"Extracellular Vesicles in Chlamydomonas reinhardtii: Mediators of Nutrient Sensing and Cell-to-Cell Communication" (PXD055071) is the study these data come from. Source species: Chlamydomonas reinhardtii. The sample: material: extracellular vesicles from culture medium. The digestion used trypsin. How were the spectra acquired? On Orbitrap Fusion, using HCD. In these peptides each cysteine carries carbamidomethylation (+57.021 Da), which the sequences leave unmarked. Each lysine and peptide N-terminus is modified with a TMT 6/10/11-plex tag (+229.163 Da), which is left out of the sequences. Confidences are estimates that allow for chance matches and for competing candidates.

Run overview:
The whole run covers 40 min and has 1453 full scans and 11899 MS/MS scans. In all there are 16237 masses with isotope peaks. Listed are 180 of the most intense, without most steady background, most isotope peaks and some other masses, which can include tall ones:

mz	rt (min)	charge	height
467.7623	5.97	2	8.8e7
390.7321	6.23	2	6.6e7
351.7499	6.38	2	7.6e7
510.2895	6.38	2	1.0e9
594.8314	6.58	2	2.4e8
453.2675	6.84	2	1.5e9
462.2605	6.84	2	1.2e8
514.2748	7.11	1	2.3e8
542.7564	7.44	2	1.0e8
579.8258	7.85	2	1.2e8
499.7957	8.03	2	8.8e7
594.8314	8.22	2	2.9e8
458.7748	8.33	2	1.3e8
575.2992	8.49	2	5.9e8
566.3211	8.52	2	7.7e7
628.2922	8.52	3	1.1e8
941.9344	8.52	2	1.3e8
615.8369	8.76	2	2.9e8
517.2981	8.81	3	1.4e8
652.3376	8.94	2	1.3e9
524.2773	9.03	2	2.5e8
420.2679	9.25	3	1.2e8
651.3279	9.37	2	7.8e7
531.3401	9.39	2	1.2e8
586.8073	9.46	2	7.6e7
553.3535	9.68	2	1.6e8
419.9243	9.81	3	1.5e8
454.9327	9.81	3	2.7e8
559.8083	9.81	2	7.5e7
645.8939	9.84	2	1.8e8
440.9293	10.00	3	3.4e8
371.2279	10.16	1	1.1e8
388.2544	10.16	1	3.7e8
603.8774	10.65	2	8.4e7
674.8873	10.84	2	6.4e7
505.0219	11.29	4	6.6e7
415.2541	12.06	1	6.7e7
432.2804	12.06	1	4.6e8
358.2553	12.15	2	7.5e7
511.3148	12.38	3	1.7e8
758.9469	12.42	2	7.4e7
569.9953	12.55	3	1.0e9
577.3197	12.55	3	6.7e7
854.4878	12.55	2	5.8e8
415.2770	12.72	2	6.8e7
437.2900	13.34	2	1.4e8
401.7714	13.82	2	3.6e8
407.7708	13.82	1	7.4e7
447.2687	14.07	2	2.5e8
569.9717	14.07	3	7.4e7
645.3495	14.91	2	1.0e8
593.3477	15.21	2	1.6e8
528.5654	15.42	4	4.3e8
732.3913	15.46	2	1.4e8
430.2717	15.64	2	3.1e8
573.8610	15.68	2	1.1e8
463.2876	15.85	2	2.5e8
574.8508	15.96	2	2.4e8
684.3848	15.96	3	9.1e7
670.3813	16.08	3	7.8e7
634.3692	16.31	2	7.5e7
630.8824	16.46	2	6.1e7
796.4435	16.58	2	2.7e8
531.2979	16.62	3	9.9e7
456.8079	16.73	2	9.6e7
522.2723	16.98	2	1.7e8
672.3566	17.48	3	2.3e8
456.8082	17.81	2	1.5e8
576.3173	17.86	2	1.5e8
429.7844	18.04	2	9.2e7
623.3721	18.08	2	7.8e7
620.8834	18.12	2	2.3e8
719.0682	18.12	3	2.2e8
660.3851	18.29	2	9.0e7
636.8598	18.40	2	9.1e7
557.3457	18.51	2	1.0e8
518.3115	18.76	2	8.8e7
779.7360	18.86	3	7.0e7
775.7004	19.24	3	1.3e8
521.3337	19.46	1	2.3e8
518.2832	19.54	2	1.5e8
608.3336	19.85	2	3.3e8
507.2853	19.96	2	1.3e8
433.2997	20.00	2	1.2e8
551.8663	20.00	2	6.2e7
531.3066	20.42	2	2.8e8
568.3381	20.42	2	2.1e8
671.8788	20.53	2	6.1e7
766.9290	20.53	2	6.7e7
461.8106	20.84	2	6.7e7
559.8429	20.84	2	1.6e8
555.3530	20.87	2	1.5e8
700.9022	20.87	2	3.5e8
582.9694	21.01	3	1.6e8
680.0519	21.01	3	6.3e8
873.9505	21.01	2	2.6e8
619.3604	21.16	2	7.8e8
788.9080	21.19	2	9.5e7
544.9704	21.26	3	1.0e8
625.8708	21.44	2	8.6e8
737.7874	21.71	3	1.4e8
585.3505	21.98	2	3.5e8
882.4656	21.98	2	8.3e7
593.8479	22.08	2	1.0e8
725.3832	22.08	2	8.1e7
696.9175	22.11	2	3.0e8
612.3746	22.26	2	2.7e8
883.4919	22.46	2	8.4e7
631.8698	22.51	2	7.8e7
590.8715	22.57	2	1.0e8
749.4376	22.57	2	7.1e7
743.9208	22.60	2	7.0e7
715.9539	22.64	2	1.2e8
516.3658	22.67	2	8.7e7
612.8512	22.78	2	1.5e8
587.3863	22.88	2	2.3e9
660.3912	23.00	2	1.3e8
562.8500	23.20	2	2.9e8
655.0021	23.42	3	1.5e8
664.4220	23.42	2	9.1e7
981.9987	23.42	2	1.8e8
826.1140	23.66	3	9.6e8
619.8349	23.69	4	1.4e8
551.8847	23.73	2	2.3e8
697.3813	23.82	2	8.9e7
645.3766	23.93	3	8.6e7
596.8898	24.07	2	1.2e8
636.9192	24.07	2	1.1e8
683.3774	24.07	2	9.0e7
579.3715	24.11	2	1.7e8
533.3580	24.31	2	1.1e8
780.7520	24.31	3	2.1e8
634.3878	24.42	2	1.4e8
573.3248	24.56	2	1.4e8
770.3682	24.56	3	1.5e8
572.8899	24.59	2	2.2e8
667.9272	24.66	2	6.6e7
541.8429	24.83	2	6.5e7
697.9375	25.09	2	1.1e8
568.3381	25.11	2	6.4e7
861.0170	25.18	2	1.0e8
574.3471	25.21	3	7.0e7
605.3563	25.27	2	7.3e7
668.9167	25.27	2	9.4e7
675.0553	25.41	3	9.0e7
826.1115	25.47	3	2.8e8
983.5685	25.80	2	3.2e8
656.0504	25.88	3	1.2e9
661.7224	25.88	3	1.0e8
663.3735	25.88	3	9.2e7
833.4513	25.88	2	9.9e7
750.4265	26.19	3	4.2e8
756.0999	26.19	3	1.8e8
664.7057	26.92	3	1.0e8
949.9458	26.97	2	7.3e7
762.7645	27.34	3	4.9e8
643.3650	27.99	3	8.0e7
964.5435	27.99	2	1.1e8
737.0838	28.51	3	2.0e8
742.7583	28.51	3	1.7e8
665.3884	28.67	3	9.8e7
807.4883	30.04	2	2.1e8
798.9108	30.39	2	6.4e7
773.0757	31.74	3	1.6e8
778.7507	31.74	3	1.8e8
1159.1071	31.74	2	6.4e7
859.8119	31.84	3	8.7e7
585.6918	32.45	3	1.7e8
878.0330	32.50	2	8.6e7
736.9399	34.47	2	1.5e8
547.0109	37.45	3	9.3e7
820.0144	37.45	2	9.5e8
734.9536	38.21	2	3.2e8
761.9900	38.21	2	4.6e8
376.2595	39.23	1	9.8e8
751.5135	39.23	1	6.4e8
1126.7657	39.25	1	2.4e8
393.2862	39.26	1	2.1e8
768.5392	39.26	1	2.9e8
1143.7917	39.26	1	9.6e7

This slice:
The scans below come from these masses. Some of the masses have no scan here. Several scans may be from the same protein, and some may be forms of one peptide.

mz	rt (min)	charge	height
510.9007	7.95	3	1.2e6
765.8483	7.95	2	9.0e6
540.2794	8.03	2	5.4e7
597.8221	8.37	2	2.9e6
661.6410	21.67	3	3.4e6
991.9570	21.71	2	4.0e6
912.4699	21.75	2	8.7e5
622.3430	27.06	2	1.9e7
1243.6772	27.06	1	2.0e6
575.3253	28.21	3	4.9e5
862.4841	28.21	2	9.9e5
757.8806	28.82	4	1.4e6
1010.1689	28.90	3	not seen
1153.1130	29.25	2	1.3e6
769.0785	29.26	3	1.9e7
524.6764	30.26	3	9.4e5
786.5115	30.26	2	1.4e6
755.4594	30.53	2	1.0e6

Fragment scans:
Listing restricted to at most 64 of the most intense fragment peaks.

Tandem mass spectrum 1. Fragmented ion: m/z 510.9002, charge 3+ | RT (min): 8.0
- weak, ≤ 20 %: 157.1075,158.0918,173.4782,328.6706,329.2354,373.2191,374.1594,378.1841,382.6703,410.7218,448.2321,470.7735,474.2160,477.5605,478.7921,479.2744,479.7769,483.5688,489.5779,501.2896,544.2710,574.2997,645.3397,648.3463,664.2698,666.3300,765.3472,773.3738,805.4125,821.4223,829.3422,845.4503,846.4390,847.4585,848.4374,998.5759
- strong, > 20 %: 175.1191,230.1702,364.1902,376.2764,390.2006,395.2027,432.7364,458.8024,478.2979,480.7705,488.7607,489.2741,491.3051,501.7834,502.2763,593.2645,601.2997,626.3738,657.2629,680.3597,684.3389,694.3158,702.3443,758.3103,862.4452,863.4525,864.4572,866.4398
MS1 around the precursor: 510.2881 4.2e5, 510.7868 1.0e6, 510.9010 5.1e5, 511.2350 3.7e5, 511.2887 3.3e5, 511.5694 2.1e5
Sequence: CPGGTATM[Oxidation]DGYR [firm]
Source protein: Tyrosine-protein kinase ephrin type A/B receptor-like domain-containing protein (CHLRE_16g650600v5, A8J9H7)
Fragment ions:
m/z 157.1075: y1-H2O
m/z 158.0918: y1-NH3
m/z 175.1191: y1
m/z 230.1702: intact tag
m/z 378.1841: y3-NH3
m/z 390.2006: b1
m/z 395.2027: y3
m/z 544.2710: b3
m/z 593.2645: y5-CH4SO
m/z 601.2997: b4
m/z 657.2629: y5
m/z 684.3389: b5-H2O
m/z 694.3158: y6-CH4SO
m/z 702.3443: b5
m/z 758.3103: y6
m/z 765.3472: y7-CH4SO
m/z 773.3738: b6
m/z 829.3422: y7

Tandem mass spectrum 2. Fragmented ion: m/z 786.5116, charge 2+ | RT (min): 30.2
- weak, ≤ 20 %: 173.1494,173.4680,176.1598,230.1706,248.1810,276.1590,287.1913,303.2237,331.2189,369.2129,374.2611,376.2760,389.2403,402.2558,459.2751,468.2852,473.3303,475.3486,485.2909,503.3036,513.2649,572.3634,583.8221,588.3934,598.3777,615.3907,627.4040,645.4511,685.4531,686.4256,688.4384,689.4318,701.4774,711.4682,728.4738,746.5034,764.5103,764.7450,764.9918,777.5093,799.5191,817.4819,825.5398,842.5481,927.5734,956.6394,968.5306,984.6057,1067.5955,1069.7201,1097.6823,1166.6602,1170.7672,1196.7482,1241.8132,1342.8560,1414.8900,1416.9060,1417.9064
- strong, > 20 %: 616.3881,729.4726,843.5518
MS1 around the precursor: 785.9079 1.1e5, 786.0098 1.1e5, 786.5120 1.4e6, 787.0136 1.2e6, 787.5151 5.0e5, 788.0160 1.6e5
Sequence: TATLIPTGLVK [firm]
Source protein: Tyrosine-protein kinase ephrin type A/B receptor-like domain-containing protein (CHLRE_16g650600v5, A8J9H7)
Fragment ions:
m/z 230.1706: intact tag
m/z 303.2237: a1
m/z 331.2189: b1
m/z 369.2129: internal IPTG
m/z 374.2611: a2
m/z 376.2760: y1
m/z 402.2558: b2
m/z 468.2852: internal PTGLV
m/z 475.3486: y2
m/z 485.2909: b3-H2O
m/z 503.3036: b3
m/z 588.3934: a4
m/z 598.3777: b4-H2O
m/z 616.3881: b4
m/z 645.4511: y4
m/z 701.4774: a5
m/z 711.4682: b5-H2O
m/z 729.4726: b5
m/z 746.5034: y5
m/z 777.5093: p-H2O++
m/z 825.5398: y6-H2O
m/z 843.5518: y6
m/z 927.5734: b7
m/z 956.6394: y7
m/z 1069.7201: y8
m/z 1097.6823: b9
m/z 1170.7672: y9
m/z 1196.7482: b10
m/z 1241.8132: y10

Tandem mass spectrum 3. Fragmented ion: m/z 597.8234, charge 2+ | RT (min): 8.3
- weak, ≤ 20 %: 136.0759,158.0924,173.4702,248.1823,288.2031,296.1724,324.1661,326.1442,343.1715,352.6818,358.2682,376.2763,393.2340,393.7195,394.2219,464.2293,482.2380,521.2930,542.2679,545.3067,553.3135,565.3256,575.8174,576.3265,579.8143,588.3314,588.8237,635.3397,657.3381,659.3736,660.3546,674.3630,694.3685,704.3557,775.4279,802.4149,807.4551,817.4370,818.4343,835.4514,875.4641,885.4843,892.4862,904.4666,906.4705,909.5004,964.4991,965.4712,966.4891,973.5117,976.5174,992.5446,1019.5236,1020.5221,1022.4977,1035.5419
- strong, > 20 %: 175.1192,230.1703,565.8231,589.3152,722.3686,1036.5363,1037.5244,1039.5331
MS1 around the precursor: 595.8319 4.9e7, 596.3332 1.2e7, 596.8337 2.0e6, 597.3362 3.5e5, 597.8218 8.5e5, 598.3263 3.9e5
Sequence: YQNSIGQR [firm]
Source protein: Tyrosine-protein kinase ephrin type A/B receptor-like domain-containing protein (CHLRE_16g650600v5, A8J9H7)
Fragment ions:
m/z 136.0759: immonium Y
m/z 158.0924: y1-NH3
m/z 175.1192: y1
m/z 230.1703: intact tag
m/z 343.1715: y3-NH3
m/z 393.2340: b1
m/z 521.2930: b2
m/z 588.8237: p-H2O++
m/z 589.3152: p-NH3++
m/z 635.3397: b3
m/z 657.3381: y6-NH3
m/z 674.3630: y6
m/z 694.3685: a4
m/z 704.3557: b4-H2O
m/z 722.3686: b4
m/z 802.4149: y7
m/z 807.4551: a5
m/z 817.4370: b5-H2O
m/z 818.4343: b5-NH3
m/z 835.4514: b5
m/z 892.4862: b6
m/z 992.5446: a7
m/z 1020.5221: b7

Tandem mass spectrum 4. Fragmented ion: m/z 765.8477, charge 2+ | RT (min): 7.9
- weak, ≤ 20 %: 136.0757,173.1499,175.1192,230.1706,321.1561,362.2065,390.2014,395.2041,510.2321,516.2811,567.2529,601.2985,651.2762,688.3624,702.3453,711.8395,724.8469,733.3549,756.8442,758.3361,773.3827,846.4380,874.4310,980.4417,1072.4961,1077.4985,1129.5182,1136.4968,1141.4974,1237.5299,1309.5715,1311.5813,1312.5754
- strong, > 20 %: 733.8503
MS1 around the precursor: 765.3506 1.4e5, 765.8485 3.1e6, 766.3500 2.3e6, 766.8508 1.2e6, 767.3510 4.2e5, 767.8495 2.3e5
Same neutral mass as scan 1, in a different charge state and at about the same time. Recurring here: that scan's b1, b4, b5, b6, y1 and y3.
Sequence: CPGGTATM[Oxidation]DGYR [firm]
Source protein: Tyrosine-protein kinase ephrin type A/B receptor-like domain-containing protein (CHLRE_16g650600v5, A8J9H7)
Fragment ions:
m/z 136.0757: immonium Y
m/z 175.1192: y1
m/z 230.1706: intact tag
m/z 321.1561: y2-NH3
m/z 362.2065: a1
m/z 390.2014: b1
m/z 395.2041: y3
m/z 510.2321: y4
m/z 516.2811: a3
m/z 601.2985: b4
m/z 702.3453: b5
m/z 733.8503: p-CH4SO++
m/z 756.8442: p-H2O++
m/z 773.3827: b6
m/z 846.4380: a7
m/z 874.4310: b7
m/z 980.4417: y10-CH4SO
m/z 1072.4961: b9-CH4SO
m/z 1077.4985: y11-CH4SO
m/z 1129.5182: b10-CH4SO
m/z 1136.4968: b9
m/z 1141.4974: y11

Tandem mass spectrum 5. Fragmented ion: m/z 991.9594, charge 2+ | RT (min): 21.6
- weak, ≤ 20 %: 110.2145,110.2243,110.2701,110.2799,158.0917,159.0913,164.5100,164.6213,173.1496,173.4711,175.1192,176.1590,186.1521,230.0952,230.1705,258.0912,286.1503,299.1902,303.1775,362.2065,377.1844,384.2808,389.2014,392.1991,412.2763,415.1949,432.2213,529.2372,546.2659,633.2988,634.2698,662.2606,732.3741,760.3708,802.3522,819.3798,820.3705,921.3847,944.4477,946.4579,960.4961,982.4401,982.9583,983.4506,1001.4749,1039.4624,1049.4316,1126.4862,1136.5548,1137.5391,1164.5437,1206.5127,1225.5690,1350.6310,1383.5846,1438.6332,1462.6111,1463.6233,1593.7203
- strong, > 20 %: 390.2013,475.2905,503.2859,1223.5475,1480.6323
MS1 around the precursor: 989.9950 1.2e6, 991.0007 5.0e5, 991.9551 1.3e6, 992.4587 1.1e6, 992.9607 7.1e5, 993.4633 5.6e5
Sequence: CIPCPSGYWSNEGAR [firm]
Source protein: Tyrosine-protein kinase ephrin type A/B receptor-like domain-containing protein (CHLRE_16g650600v5, A8J9H7)
Fragment ions:
m/z 158.0917: y1-NH3
m/z 159.0913: immonium W
m/z 175.1192: y1
m/z 230.0952: internal PC-CO
m/z 230.1705: intact tag
m/z 258.0912: internal PC
m/z 286.1503: y3-NH3
m/z 303.1775: y3
m/z 362.2065: a1
m/z 390.2013: b1
m/z 415.1949: y4-NH3
m/z 432.2213: y4
m/z 475.2905: a2
m/z 503.2859: b2
m/z 529.2372: y5-NH3
m/z 546.2659: y5
m/z 633.2988: y6
m/z 662.2606: internal PCPSGY
m/z 732.3741: a4
m/z 760.3708: b4
m/z 802.3522: y7-NH3
m/z 819.3798: y7
m/z 944.4477: b6
m/z 982.4401: y8
m/z 982.9583: p-H2O++
m/z 983.4506: p-NH3++
m/z 1001.4749: b7
m/z 1039.4624: y9
m/z 1126.4862: y10
m/z 1164.5437: b8
m/z 1206.5127: y11-NH3
m/z 1223.5475: y11
m/z 1350.6310: b9
m/z 1383.5846: y12
m/z 1462.6111: y13-H2O
m/z 1463.6233: y13-NH3
m/z 1480.6323: y13
m/z 1593.7203: y14

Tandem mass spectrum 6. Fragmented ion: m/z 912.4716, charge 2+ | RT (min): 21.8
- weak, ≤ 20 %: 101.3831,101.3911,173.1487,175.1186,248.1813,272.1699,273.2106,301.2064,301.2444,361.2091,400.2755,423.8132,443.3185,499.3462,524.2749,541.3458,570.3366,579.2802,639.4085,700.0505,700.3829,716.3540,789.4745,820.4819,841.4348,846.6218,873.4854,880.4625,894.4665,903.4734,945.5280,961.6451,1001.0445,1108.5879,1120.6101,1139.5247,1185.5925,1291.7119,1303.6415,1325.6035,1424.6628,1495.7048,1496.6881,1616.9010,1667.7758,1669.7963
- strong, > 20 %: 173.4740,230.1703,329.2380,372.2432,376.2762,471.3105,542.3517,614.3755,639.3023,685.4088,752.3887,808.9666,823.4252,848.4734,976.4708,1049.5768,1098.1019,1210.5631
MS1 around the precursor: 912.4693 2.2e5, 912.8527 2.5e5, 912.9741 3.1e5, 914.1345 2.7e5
Sequence: VAVDAYPYPVGQCR [firm]
Source protein: Tyrosine-protein kinase ephrin type A/B receptor-like domain-containing protein (CHLRE_16g650600v5, A8J9H7)
Fragment ions:
m/z 175.1186: y1
m/z 230.1703: intact tag
m/z 301.2444: a1
m/z 329.2380: b1
m/z 400.2755: b2
m/z 499.3462: b3
m/z 614.3755: b4
m/z 685.4088: b5
m/z 716.3540: y6
m/z 820.4819: a6
m/z 848.4734: b6
m/z 903.4734: p-H2O++
m/z 945.5280: b7
m/z 976.4708: y8
m/z 1108.5879: b8
m/z 1139.5247: y9
m/z 1210.5631: y10
m/z 1325.6035: y11
m/z 1424.6628: y12
m/z 1495.7048: y13

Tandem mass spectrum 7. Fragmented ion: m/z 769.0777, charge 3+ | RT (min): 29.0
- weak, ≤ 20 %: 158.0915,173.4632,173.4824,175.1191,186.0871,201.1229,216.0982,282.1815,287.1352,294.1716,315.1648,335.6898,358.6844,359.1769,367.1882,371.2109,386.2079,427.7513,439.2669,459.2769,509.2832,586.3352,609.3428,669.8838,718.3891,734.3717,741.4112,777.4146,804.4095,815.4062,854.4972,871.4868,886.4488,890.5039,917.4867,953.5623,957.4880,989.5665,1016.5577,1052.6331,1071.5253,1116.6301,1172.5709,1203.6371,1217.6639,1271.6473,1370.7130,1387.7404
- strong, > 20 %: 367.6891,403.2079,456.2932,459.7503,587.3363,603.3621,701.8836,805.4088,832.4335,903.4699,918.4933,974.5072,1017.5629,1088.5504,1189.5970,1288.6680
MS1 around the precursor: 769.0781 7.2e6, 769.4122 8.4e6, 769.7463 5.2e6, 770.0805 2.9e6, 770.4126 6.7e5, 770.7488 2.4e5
Sequence: TQQM[Oxidation]ALVVTNAANDFPALR [firm]
Source protein: Tyrosine-protein kinase ephrin type A/B receptor-like domain-containing protein (CHLRE_16g650600v5, A8J9H7)
Fragment ions:
m/z 158.0915: y1-NH3
m/z 175.1191: y1
m/z 186.0871: internal NA
m/z 201.1229: internal VT
m/z 216.0982: internal TN
m/z 282.1815: internal PAL
m/z 287.1352: internal TNA
m/z 315.1648: internal VTN
m/z 439.2669: y4-NH3
m/z 456.2932: y4
m/z 459.2769: b2
m/z 586.3352: y5-NH3
m/z 587.3363: b3
m/z 603.3621: y5
m/z 718.3891: y6
m/z 734.3717: b4
m/z 741.4112: b5-CH4SO
m/z 777.4146: a5
m/z 805.4088: b5
m/z 815.4062: y7-NH3
m/z 832.4335: y7
m/z 854.4972: b6-CH4SO
m/z 886.4488: y8-NH3
m/z 890.5039: a6
m/z 903.4699: y8
m/z 918.4933: b6
m/z 953.5623: b7-CH4SO
m/z 957.4880: y9-NH3
m/z 974.5072: y9
m/z 989.5665: a7
m/z 1017.5629: b7
m/z 1052.6331: b8-CH4SO
m/z 1071.5253: y10-NH3
m/z 1088.5504: y10
m/z 1116.6301: b8
m/z 1172.5709: y11-NH3
m/z 1189.5970: y11
m/z 1271.6473: y12-NH3
m/z 1288.6680: y12
m/z 1370.7130: y13-NH3
m/z 1387.7404: y13

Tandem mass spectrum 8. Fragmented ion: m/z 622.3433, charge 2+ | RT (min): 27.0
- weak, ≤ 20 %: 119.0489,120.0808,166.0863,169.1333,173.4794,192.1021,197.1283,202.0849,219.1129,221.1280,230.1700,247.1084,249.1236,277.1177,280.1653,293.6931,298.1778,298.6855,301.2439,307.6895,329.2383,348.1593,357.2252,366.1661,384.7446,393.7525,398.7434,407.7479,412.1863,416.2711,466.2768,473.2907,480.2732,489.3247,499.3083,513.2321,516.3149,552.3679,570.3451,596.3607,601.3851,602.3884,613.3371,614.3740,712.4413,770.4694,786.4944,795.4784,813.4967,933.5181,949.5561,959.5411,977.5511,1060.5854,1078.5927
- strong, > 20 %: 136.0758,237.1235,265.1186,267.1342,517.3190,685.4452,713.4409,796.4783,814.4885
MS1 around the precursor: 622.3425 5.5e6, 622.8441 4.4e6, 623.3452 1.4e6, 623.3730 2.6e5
Sequence: VSTPVTYTF [firm]
Source protein: Tyrosine-protein kinase ephrin type A/B receptor-like domain-containing protein (CHLRE_16g650600v5, A8J9H7)
Fragment ions:
m/z 120.0808: immonium F
m/z 136.0758: immonium Y
m/z 166.0863: y1
m/z 169.1333: internal PV-CO
m/z 197.1283: internal PV
m/z 230.1700: intact tag
m/z 237.1235: internal TY-CO
m/z 247.1084: internal TY-H2O
m/z 249.1236: y2-H2O
m/z 265.1186: internal TY
m/z 267.1342: y2
m/z 280.1653: internal TPV-H2O
m/z 298.1778: internal TPV
m/z 301.2439: a1
m/z 329.2383: b1
m/z 366.1661: internal TYT
m/z 412.1863: y3-H2O
m/z 416.2711: b2
m/z 489.3247: a3
m/z 499.3083: b3-H2O
m/z 513.2321: y4-H2O
m/z 517.3190: b3
m/z 596.3607: b4-H2O
m/z 613.3371: p-H2O++
m/z 614.3740: b4
m/z 685.4452: a5
m/z 713.4409: b5
m/z 786.4944: a6
m/z 796.4783: b6-H2O
m/z 814.4885: b6
m/z 949.5561: a7
m/z 959.5411: b7-H2O
m/z 977.5511: b7
m/z 1060.5854: b8-H2O
m/z 1078.5927: b8

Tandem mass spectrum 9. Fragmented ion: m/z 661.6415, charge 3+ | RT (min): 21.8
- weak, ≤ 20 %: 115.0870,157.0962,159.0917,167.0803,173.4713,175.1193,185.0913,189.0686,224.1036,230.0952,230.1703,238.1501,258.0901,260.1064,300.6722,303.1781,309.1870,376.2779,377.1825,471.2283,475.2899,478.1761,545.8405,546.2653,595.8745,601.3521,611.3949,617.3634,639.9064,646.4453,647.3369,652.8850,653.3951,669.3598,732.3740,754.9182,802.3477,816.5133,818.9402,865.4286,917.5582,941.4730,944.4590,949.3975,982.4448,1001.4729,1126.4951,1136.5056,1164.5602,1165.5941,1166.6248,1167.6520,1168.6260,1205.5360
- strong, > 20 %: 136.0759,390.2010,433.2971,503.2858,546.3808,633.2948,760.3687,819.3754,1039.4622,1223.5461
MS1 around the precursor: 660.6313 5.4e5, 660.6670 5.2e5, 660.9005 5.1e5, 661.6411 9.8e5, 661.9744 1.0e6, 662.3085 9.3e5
Same neutral mass as scan 5, in a different charge state and at about the same time. The peaks in common include scan 5's y3, y5, y6, y7, y8, y9, y10 and y11.
Sequence: CIPCPSGYWSNEGAR [firm]
Source protein: Tyrosine-protein kinase ephrin type A/B receptor-like domain-containing protein (CHLRE_16g650600v5, A8J9H7)
Fragment ions:
m/z 136.0759: immonium Y
m/z 157.0962: internal PS-CO
m/z 159.0917: immonium W
m/z 167.0803: internal PS-H2O
m/z 175.1193: y1
m/z 185.0913: internal PS
m/z 230.0952: internal PC-CO
m/z 230.1703: intact tag
m/z 258.0901: internal PC
m/z 303.1781: y3
m/z 390.2010: b1
m/z 475.2899: a2
m/z 503.2858: b2
m/z 546.2653: y5
m/z 633.2948: y6
m/z 732.3740: a4
m/z 760.3687: b4
m/z 802.3477: y7-NH3
m/z 819.3754: y7
m/z 944.4590: b6
m/z 982.4448: y8
m/z 1001.4729: b7
m/z 1039.4622: y9
m/z 1126.4951: y10
m/z 1205.5360: y11-H2O
m/z 1223.5461: y11

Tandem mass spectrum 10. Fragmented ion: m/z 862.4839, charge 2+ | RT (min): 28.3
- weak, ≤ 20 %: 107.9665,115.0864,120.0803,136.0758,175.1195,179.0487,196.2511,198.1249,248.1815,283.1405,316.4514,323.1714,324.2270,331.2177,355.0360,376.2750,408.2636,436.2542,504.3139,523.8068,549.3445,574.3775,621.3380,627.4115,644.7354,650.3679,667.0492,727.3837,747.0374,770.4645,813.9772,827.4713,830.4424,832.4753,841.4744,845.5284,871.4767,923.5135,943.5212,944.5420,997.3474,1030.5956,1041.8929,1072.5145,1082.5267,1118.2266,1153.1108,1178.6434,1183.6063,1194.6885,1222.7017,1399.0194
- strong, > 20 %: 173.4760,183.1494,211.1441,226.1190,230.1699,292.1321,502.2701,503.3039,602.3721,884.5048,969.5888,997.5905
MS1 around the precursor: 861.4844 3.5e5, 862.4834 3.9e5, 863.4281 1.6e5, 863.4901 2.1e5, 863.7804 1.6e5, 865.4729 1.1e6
Sequence: TTAVPAGGIPQPIIC [firm]
Source protein: Tyrosine-protein kinase ephrin type A/B receptor-like domain-containing protein (CHLRE_16g650600v5, A8J9H7)
Fragment ions:
m/z 179.0487: y1
m/z 183.1494: internal IP-CO
m/z 198.1249: internal PQ-CO
m/z 211.1441: internal IP
m/z 226.1190: internal PQ
m/z 230.1699: intact tag
m/z 283.1405: internal PAGG
m/z 292.1321: y2
m/z 323.1714: internal PQP
m/z 324.2270: internal PII
m/z 331.2177: b1
m/z 436.2542: internal IPQP
m/z 502.2701: y4
m/z 503.3039: b3
m/z 549.3445: internal PQPII
m/z 574.3775: a4
m/z 602.3721: b4
m/z 727.3837: y6
m/z 770.4645: b6
m/z 884.5048: b8
m/z 969.5888: a9
m/z 997.5905: b9
m/z 1222.7017: b11

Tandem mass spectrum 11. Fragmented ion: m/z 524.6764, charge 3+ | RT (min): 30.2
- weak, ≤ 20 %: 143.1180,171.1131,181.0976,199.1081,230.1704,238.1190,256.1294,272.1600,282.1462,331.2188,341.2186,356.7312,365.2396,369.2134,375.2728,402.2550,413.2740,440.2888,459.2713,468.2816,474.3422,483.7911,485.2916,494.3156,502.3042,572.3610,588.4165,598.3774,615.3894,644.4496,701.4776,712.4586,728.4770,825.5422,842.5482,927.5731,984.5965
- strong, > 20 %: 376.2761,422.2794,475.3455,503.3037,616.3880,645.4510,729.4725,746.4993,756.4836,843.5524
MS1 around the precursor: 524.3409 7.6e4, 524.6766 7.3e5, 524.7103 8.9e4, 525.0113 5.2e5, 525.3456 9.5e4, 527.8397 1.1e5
Same neutral mass as scan 2, at another charge and at about the same time. Recurring here: that scan's b4, b5, b7, y1, y2, y4, y5 and y6.
Sequence: TATLIPTGLVK [firm]
Source protein: Tyrosine-protein kinase ephrin type A/B receptor-like domain-containing protein (CHLRE_16g650600v5, A8J9H7)
Fragment ions:
m/z 143.1180: internal GL-CO
m/z 171.1131: internal GL
m/z 181.0976: internal PT-H2O
m/z 199.1081: internal PT
m/z 230.1704: intact tag
m/z 238.1190: internal PTG-H2O
m/z 256.1294: internal PTG
m/z 272.1600: internal TGL
m/z 331.2188: b1
m/z 365.2396: y5-NH3++
m/z 369.2134: internal IPTG
m/z 376.2761: y1
m/z 402.2550: b2
m/z 413.2740: y6-H2O++
m/z 422.2794: y6++
m/z 468.2816: internal PTGLV
m/z 475.3455: y2
m/z 485.2916: b3-H2O
m/z 503.3037: b3
m/z 598.3774: b4-H2O
m/z 616.3880: b4
m/z 645.4510: y4
m/z 701.4776: a5
m/z 729.4725: b5
m/z 746.4993: y5
m/z 825.5422: y6-H2O
m/z 843.5524: y6
m/z 927.5731: b7
m/z 984.5965: b8

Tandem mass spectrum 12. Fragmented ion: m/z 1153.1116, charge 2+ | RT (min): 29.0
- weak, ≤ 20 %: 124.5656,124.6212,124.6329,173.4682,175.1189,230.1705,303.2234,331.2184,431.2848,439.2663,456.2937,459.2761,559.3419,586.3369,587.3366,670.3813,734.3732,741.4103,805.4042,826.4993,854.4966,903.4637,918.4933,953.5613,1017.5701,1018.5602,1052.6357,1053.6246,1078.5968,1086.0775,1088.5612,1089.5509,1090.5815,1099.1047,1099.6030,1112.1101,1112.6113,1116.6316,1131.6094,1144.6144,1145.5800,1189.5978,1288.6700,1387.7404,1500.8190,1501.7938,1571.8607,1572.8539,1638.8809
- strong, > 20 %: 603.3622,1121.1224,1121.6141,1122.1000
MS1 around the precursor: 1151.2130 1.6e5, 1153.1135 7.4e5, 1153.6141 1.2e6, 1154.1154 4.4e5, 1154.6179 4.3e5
The same neutral mass as scan 7, in a different charge state and at about the same time. Shared peaks include scan 7's y1, y4, y5, y8, y10, y11, y12 and y13.
Sequence: TQQM[Oxidation]ALVVTNAANDFPALR [firm]
Source protein: Tyrosine-protein kinase ephrin type A/B receptor-like domain-containing protein (CHLRE_16g650600v5, A8J9H7)
Fragment ions:
m/z 175.1189: y1
m/z 230.1705: intact tag
m/z 303.2234: a1
m/z 331.2184: b1
m/z 431.2848: a2
m/z 439.2663: y4-NH3
m/z 456.2937: y4
m/z 459.2761: b2
m/z 559.3419: a3
m/z 586.3369: y5-NH3
m/z 587.3366: b3
m/z 603.3622: y5
m/z 734.3732: b4
m/z 741.4103: b5-CH4SO
m/z 805.4042: b5
m/z 854.4966: b6-CH4SO
m/z 903.4637: y8
m/z 918.4933: b6
m/z 953.5613: b7-CH4SO
m/z 1017.5701: b7
m/z 1052.6357: b8-CH4SO
m/z 1088.5612: y10
m/z 1099.6030: b8-NH3
m/z 1116.6316: b8
m/z 1121.1224: p-CH4SO++
m/z 1144.6144: p-NH3++
m/z 1189.5978: y11
m/z 1288.6700: y12
m/z 1387.7404: y13
m/z 1500.8190: y14
m/z 1571.8607: y15
m/z 1572.8539: y15 isotope

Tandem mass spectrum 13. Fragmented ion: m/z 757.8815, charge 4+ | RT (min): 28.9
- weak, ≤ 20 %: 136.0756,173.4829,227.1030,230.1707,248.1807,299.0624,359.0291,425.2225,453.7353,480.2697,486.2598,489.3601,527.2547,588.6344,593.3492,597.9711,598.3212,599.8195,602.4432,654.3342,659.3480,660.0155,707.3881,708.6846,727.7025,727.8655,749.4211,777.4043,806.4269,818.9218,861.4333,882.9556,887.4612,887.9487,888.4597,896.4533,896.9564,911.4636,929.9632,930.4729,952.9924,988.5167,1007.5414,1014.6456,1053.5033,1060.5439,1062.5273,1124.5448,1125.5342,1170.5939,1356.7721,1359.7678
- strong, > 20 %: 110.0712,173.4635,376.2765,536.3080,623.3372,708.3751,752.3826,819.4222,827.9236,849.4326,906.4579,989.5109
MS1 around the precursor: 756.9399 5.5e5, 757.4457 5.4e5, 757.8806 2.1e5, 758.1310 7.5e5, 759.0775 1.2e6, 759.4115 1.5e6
Sequence: YSIDPTTYHFVTHLAM[Oxidation]GPESCK [firm]
Source protein: Tyrosine-protein kinase ephrin type A/B receptor-like domain-containing protein (CHLRE_16g650600v5, A8J9H7)
Fragment ions:
m/z 110.0712: immonium H
m/z 136.0756: immonium Y
m/z 227.1030: internal PE
m/z 230.1707: intact tag
m/z 376.2765: y1
m/z 425.2225: y5++
m/z 453.7353: y6++
m/z 480.2697: b2
m/z 527.2547: y7++
m/z 536.3080: y2
m/z 593.3492: b3
m/z 597.9711: b13+++
m/z 623.3372: y3
m/z 654.3342: b9++
m/z 659.3480: b15+++
m/z 708.3751: b4
m/z 727.8655: b10++
m/z 752.3826: y4
m/z 777.4043: b11++
m/z 818.9218: b12-H2O++
m/z 819.4222: b12-H2O++ isotope
m/z 827.9236: b12++
m/z 849.4326: y5
m/z 861.4333: y13++
m/z 887.4612: b13-H2O++
m/z 888.4597: b6-H2O
m/z 896.4533: b13++
m/z 896.9564: b13++ isotope
m/z 906.4579: y6
m/z 929.9632: y14++
m/z 930.4729: y14++ isotope
m/z 952.9924: b14++
m/z 988.5167: b15++
m/z 989.5109: b7-H2O
m/z 1007.5414: b7
m/z 1053.5033: y7
m/z 1124.5448: y8
m/z 1170.5939: b8

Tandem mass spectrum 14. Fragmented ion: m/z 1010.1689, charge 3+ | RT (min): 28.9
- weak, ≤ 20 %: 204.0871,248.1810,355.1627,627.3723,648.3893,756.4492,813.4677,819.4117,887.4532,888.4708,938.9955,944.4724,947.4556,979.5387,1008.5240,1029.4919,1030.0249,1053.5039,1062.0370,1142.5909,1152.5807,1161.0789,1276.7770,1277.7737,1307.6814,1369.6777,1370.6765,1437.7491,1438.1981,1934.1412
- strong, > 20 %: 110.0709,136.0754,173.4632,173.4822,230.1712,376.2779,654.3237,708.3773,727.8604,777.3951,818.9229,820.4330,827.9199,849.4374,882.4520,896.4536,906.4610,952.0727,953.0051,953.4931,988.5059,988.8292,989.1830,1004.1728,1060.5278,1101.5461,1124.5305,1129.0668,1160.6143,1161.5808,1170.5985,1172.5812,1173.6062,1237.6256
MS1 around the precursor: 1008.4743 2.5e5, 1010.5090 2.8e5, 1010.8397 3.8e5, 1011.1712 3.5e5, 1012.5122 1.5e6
Same neutral mass as scan 13, at another charge and at about the same time. Recurring here: that scan's b12++, b13++, b14++, b15++, y1, y5, y7 and y8.
Sequence: YSIDPTTYHFVTHLAM[Oxidation]GPESCK [firm]
Source protein: Tyrosine-protein kinase ephrin type A/B receptor-like domain-containing protein (CHLRE_16g650600v5, A8J9H7)
Fragment ions:
m/z 110.0709: immonium H
m/z 136.0754: immonium Y
m/z 230.1712: intact tag
m/z 376.2779: y1
m/z 654.3237: b9++
m/z 708.3773: b4
m/z 727.8604: b10++
m/z 777.3951: b11++
m/z 818.9229: b12-H2O++
m/z 827.9199: b12++
m/z 849.4374: y5
m/z 887.4532: b13-H2O++
m/z 888.4708: b6-H2O
m/z 896.4536: b13++
m/z 906.4610: b6
m/z 953.0051: b14++
m/z 988.5059: b15++
m/z 1004.1728: p-H2O+++
m/z 1053.5039: y7
m/z 1060.5278: y8-CH4SO
m/z 1062.0370: b16++
m/z 1124.5305: y8
m/z 1129.0668: y18-CH4SO++
m/z 1142.5909: a8
m/z 1152.5807: b8-H2O
m/z 1161.0789: y18++
m/z 1161.5808: y18++ isotope
m/z 1170.5985: b8
m/z 1237.6256: y9

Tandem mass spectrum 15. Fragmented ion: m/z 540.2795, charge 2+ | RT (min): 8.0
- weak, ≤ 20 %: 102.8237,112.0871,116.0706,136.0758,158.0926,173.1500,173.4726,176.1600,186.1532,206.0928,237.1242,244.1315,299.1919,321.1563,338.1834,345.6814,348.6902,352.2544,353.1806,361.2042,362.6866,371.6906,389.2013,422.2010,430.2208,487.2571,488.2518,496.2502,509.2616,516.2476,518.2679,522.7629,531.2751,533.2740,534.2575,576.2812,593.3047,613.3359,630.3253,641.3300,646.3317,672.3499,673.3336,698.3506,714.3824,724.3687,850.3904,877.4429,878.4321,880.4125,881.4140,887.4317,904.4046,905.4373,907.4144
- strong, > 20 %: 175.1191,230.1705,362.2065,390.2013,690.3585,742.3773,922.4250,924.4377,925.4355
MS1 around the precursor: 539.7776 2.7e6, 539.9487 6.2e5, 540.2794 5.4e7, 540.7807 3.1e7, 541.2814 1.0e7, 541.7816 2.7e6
Sequence: CPPGTYR [firm]
Source protein: Tyrosine-protein kinase ephrin type A/B receptor-like domain-containing protein (CHLRE_16g650600v5, A8J9H7)
Fragment ions:
m/z 112.0871: immonium R-NH3
m/z 136.0758: immonium Y
m/z 158.0926: y1-NH3
m/z 175.1191: y1
m/z 230.1705: intact tag
m/z 321.1563: y2-NH3
m/z 338.1834: y2
m/z 345.6814: y6++
m/z 353.1806: internal PPGT
m/z 362.2065: a1
m/z 390.2013: b1
m/z 422.2010: y3-NH3
m/z 487.2571: b2
m/z 496.2502: y4
m/z 516.2476: internal PPGTY
m/z 531.2751: p-H2O++
m/z 576.2812: y5-NH3
m/z 593.3047: y5
m/z 613.3359: a4
m/z 641.3300: b4
m/z 672.3499: y6-H2O
m/z 673.3336: y6-NH3
m/z 690.3585: y6
m/z 714.3824: a5
m/z 724.3687: b5-H2O
m/z 742.3773: b5
m/z 877.4429: a6
m/z 887.4317: b6-H2O
m/z 905.4373: b6

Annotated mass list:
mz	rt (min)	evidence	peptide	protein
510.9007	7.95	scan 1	CPGGTATM[Oxidation]DGYR	Tyrosine-protein kinase ephrin type A/B receptor-like domain-containing protein (A8J9H7)
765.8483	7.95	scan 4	CPGGTATM[Oxidation]DGYR	Tyrosine-protein kinase ephrin type A/B receptor-like domain-containing protein (A8J9H7)
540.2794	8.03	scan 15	CPPGTYR	Tyrosine-protein kinase ephrin type A/B receptor-like domain-containing protein (A8J9H7)
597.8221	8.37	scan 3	YQNSIGQR	Tyrosine-protein kinase ephrin type A/B receptor-like domain-containing protein (A8J9H7)
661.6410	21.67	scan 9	CIPCPSGYWSNEGAR	Tyrosine-protein kinase ephrin type A/B receptor-like domain-containing protein (A8J9H7)
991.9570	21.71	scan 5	CIPCPSGYWSNEGAR	Tyrosine-protein kinase ephrin type A/B receptor-like domain-containing protein (A8J9H7)
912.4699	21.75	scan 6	VAVDAYPYPVGQCR	Tyrosine-protein kinase ephrin type A/B receptor-like domain-containing protein (A8J9H7)
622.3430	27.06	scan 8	VSTPVTYTF	Tyrosine-protein kinase ephrin type A/B receptor-like domain-containing protein (A8J9H7)
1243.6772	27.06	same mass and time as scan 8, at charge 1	VSTPVTYTF	Tyrosine-protein kinase ephrin type A/B receptor-like domain-containing protein (A8J9H7)
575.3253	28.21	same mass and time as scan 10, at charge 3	TTAVPAGGIPQPIIC	Tyrosine-protein kinase ephrin type A/B receptor-like domain-containing protein (A8J9H7)
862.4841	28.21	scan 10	TTAVPAGGIPQPIIC	Tyrosine-protein kinase ephrin type A/B receptor-like domain-containing protein (A8J9H7)
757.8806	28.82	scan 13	YSIDPTTYHFVTHLAM[Oxidation]GPESCK	Tyrosine-protein kinase ephrin type A/B receptor-like domain-containing protein (A8J9H7)
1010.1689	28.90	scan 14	YSIDPTTYHFVTHLAM[Oxidation]GPESCK	Tyrosine-protein kinase ephrin type A/B receptor-like domain-containing protein (A8J9H7)
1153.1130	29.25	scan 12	TQQM[Oxidation]ALVVTNAANDFPALR	Tyrosine-protein kinase ephrin type A/B receptor-like domain-containing protein (A8J9H7)
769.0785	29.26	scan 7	TQQM[Oxidation]ALVVTNAANDFPALR	Tyrosine-protein kinase ephrin type A/B receptor-like domain-containing protein (A8J9H7)
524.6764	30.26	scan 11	TATLIPTGLVK	Tyrosine-protein kinase ephrin type A/B receptor-like domain-containing protein (A8J9H7)
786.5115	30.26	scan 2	TATLIPTGLVK	Tyrosine-protein kinase ephrin type A/B receptor-like domain-containing protein (A8J9H7)
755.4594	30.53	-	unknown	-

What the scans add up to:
- Scans 1, 2, 3, 4, 5, 6, 7, 8, 9, 10, 11, 12, 13, 14 and 15: 10 peptides of Tyrosine-protein kinase ephrin type A/B receptor-like domain-containing protein (CHLRE_16g650600v5, A8J9H7). These scans cover residues 878-886, 891-905, 1201-1214, 1216-1242, 1264-1285, 1408-1414, 1494-1512, 1648-1658 and 1705-1712 of its 1987 residues.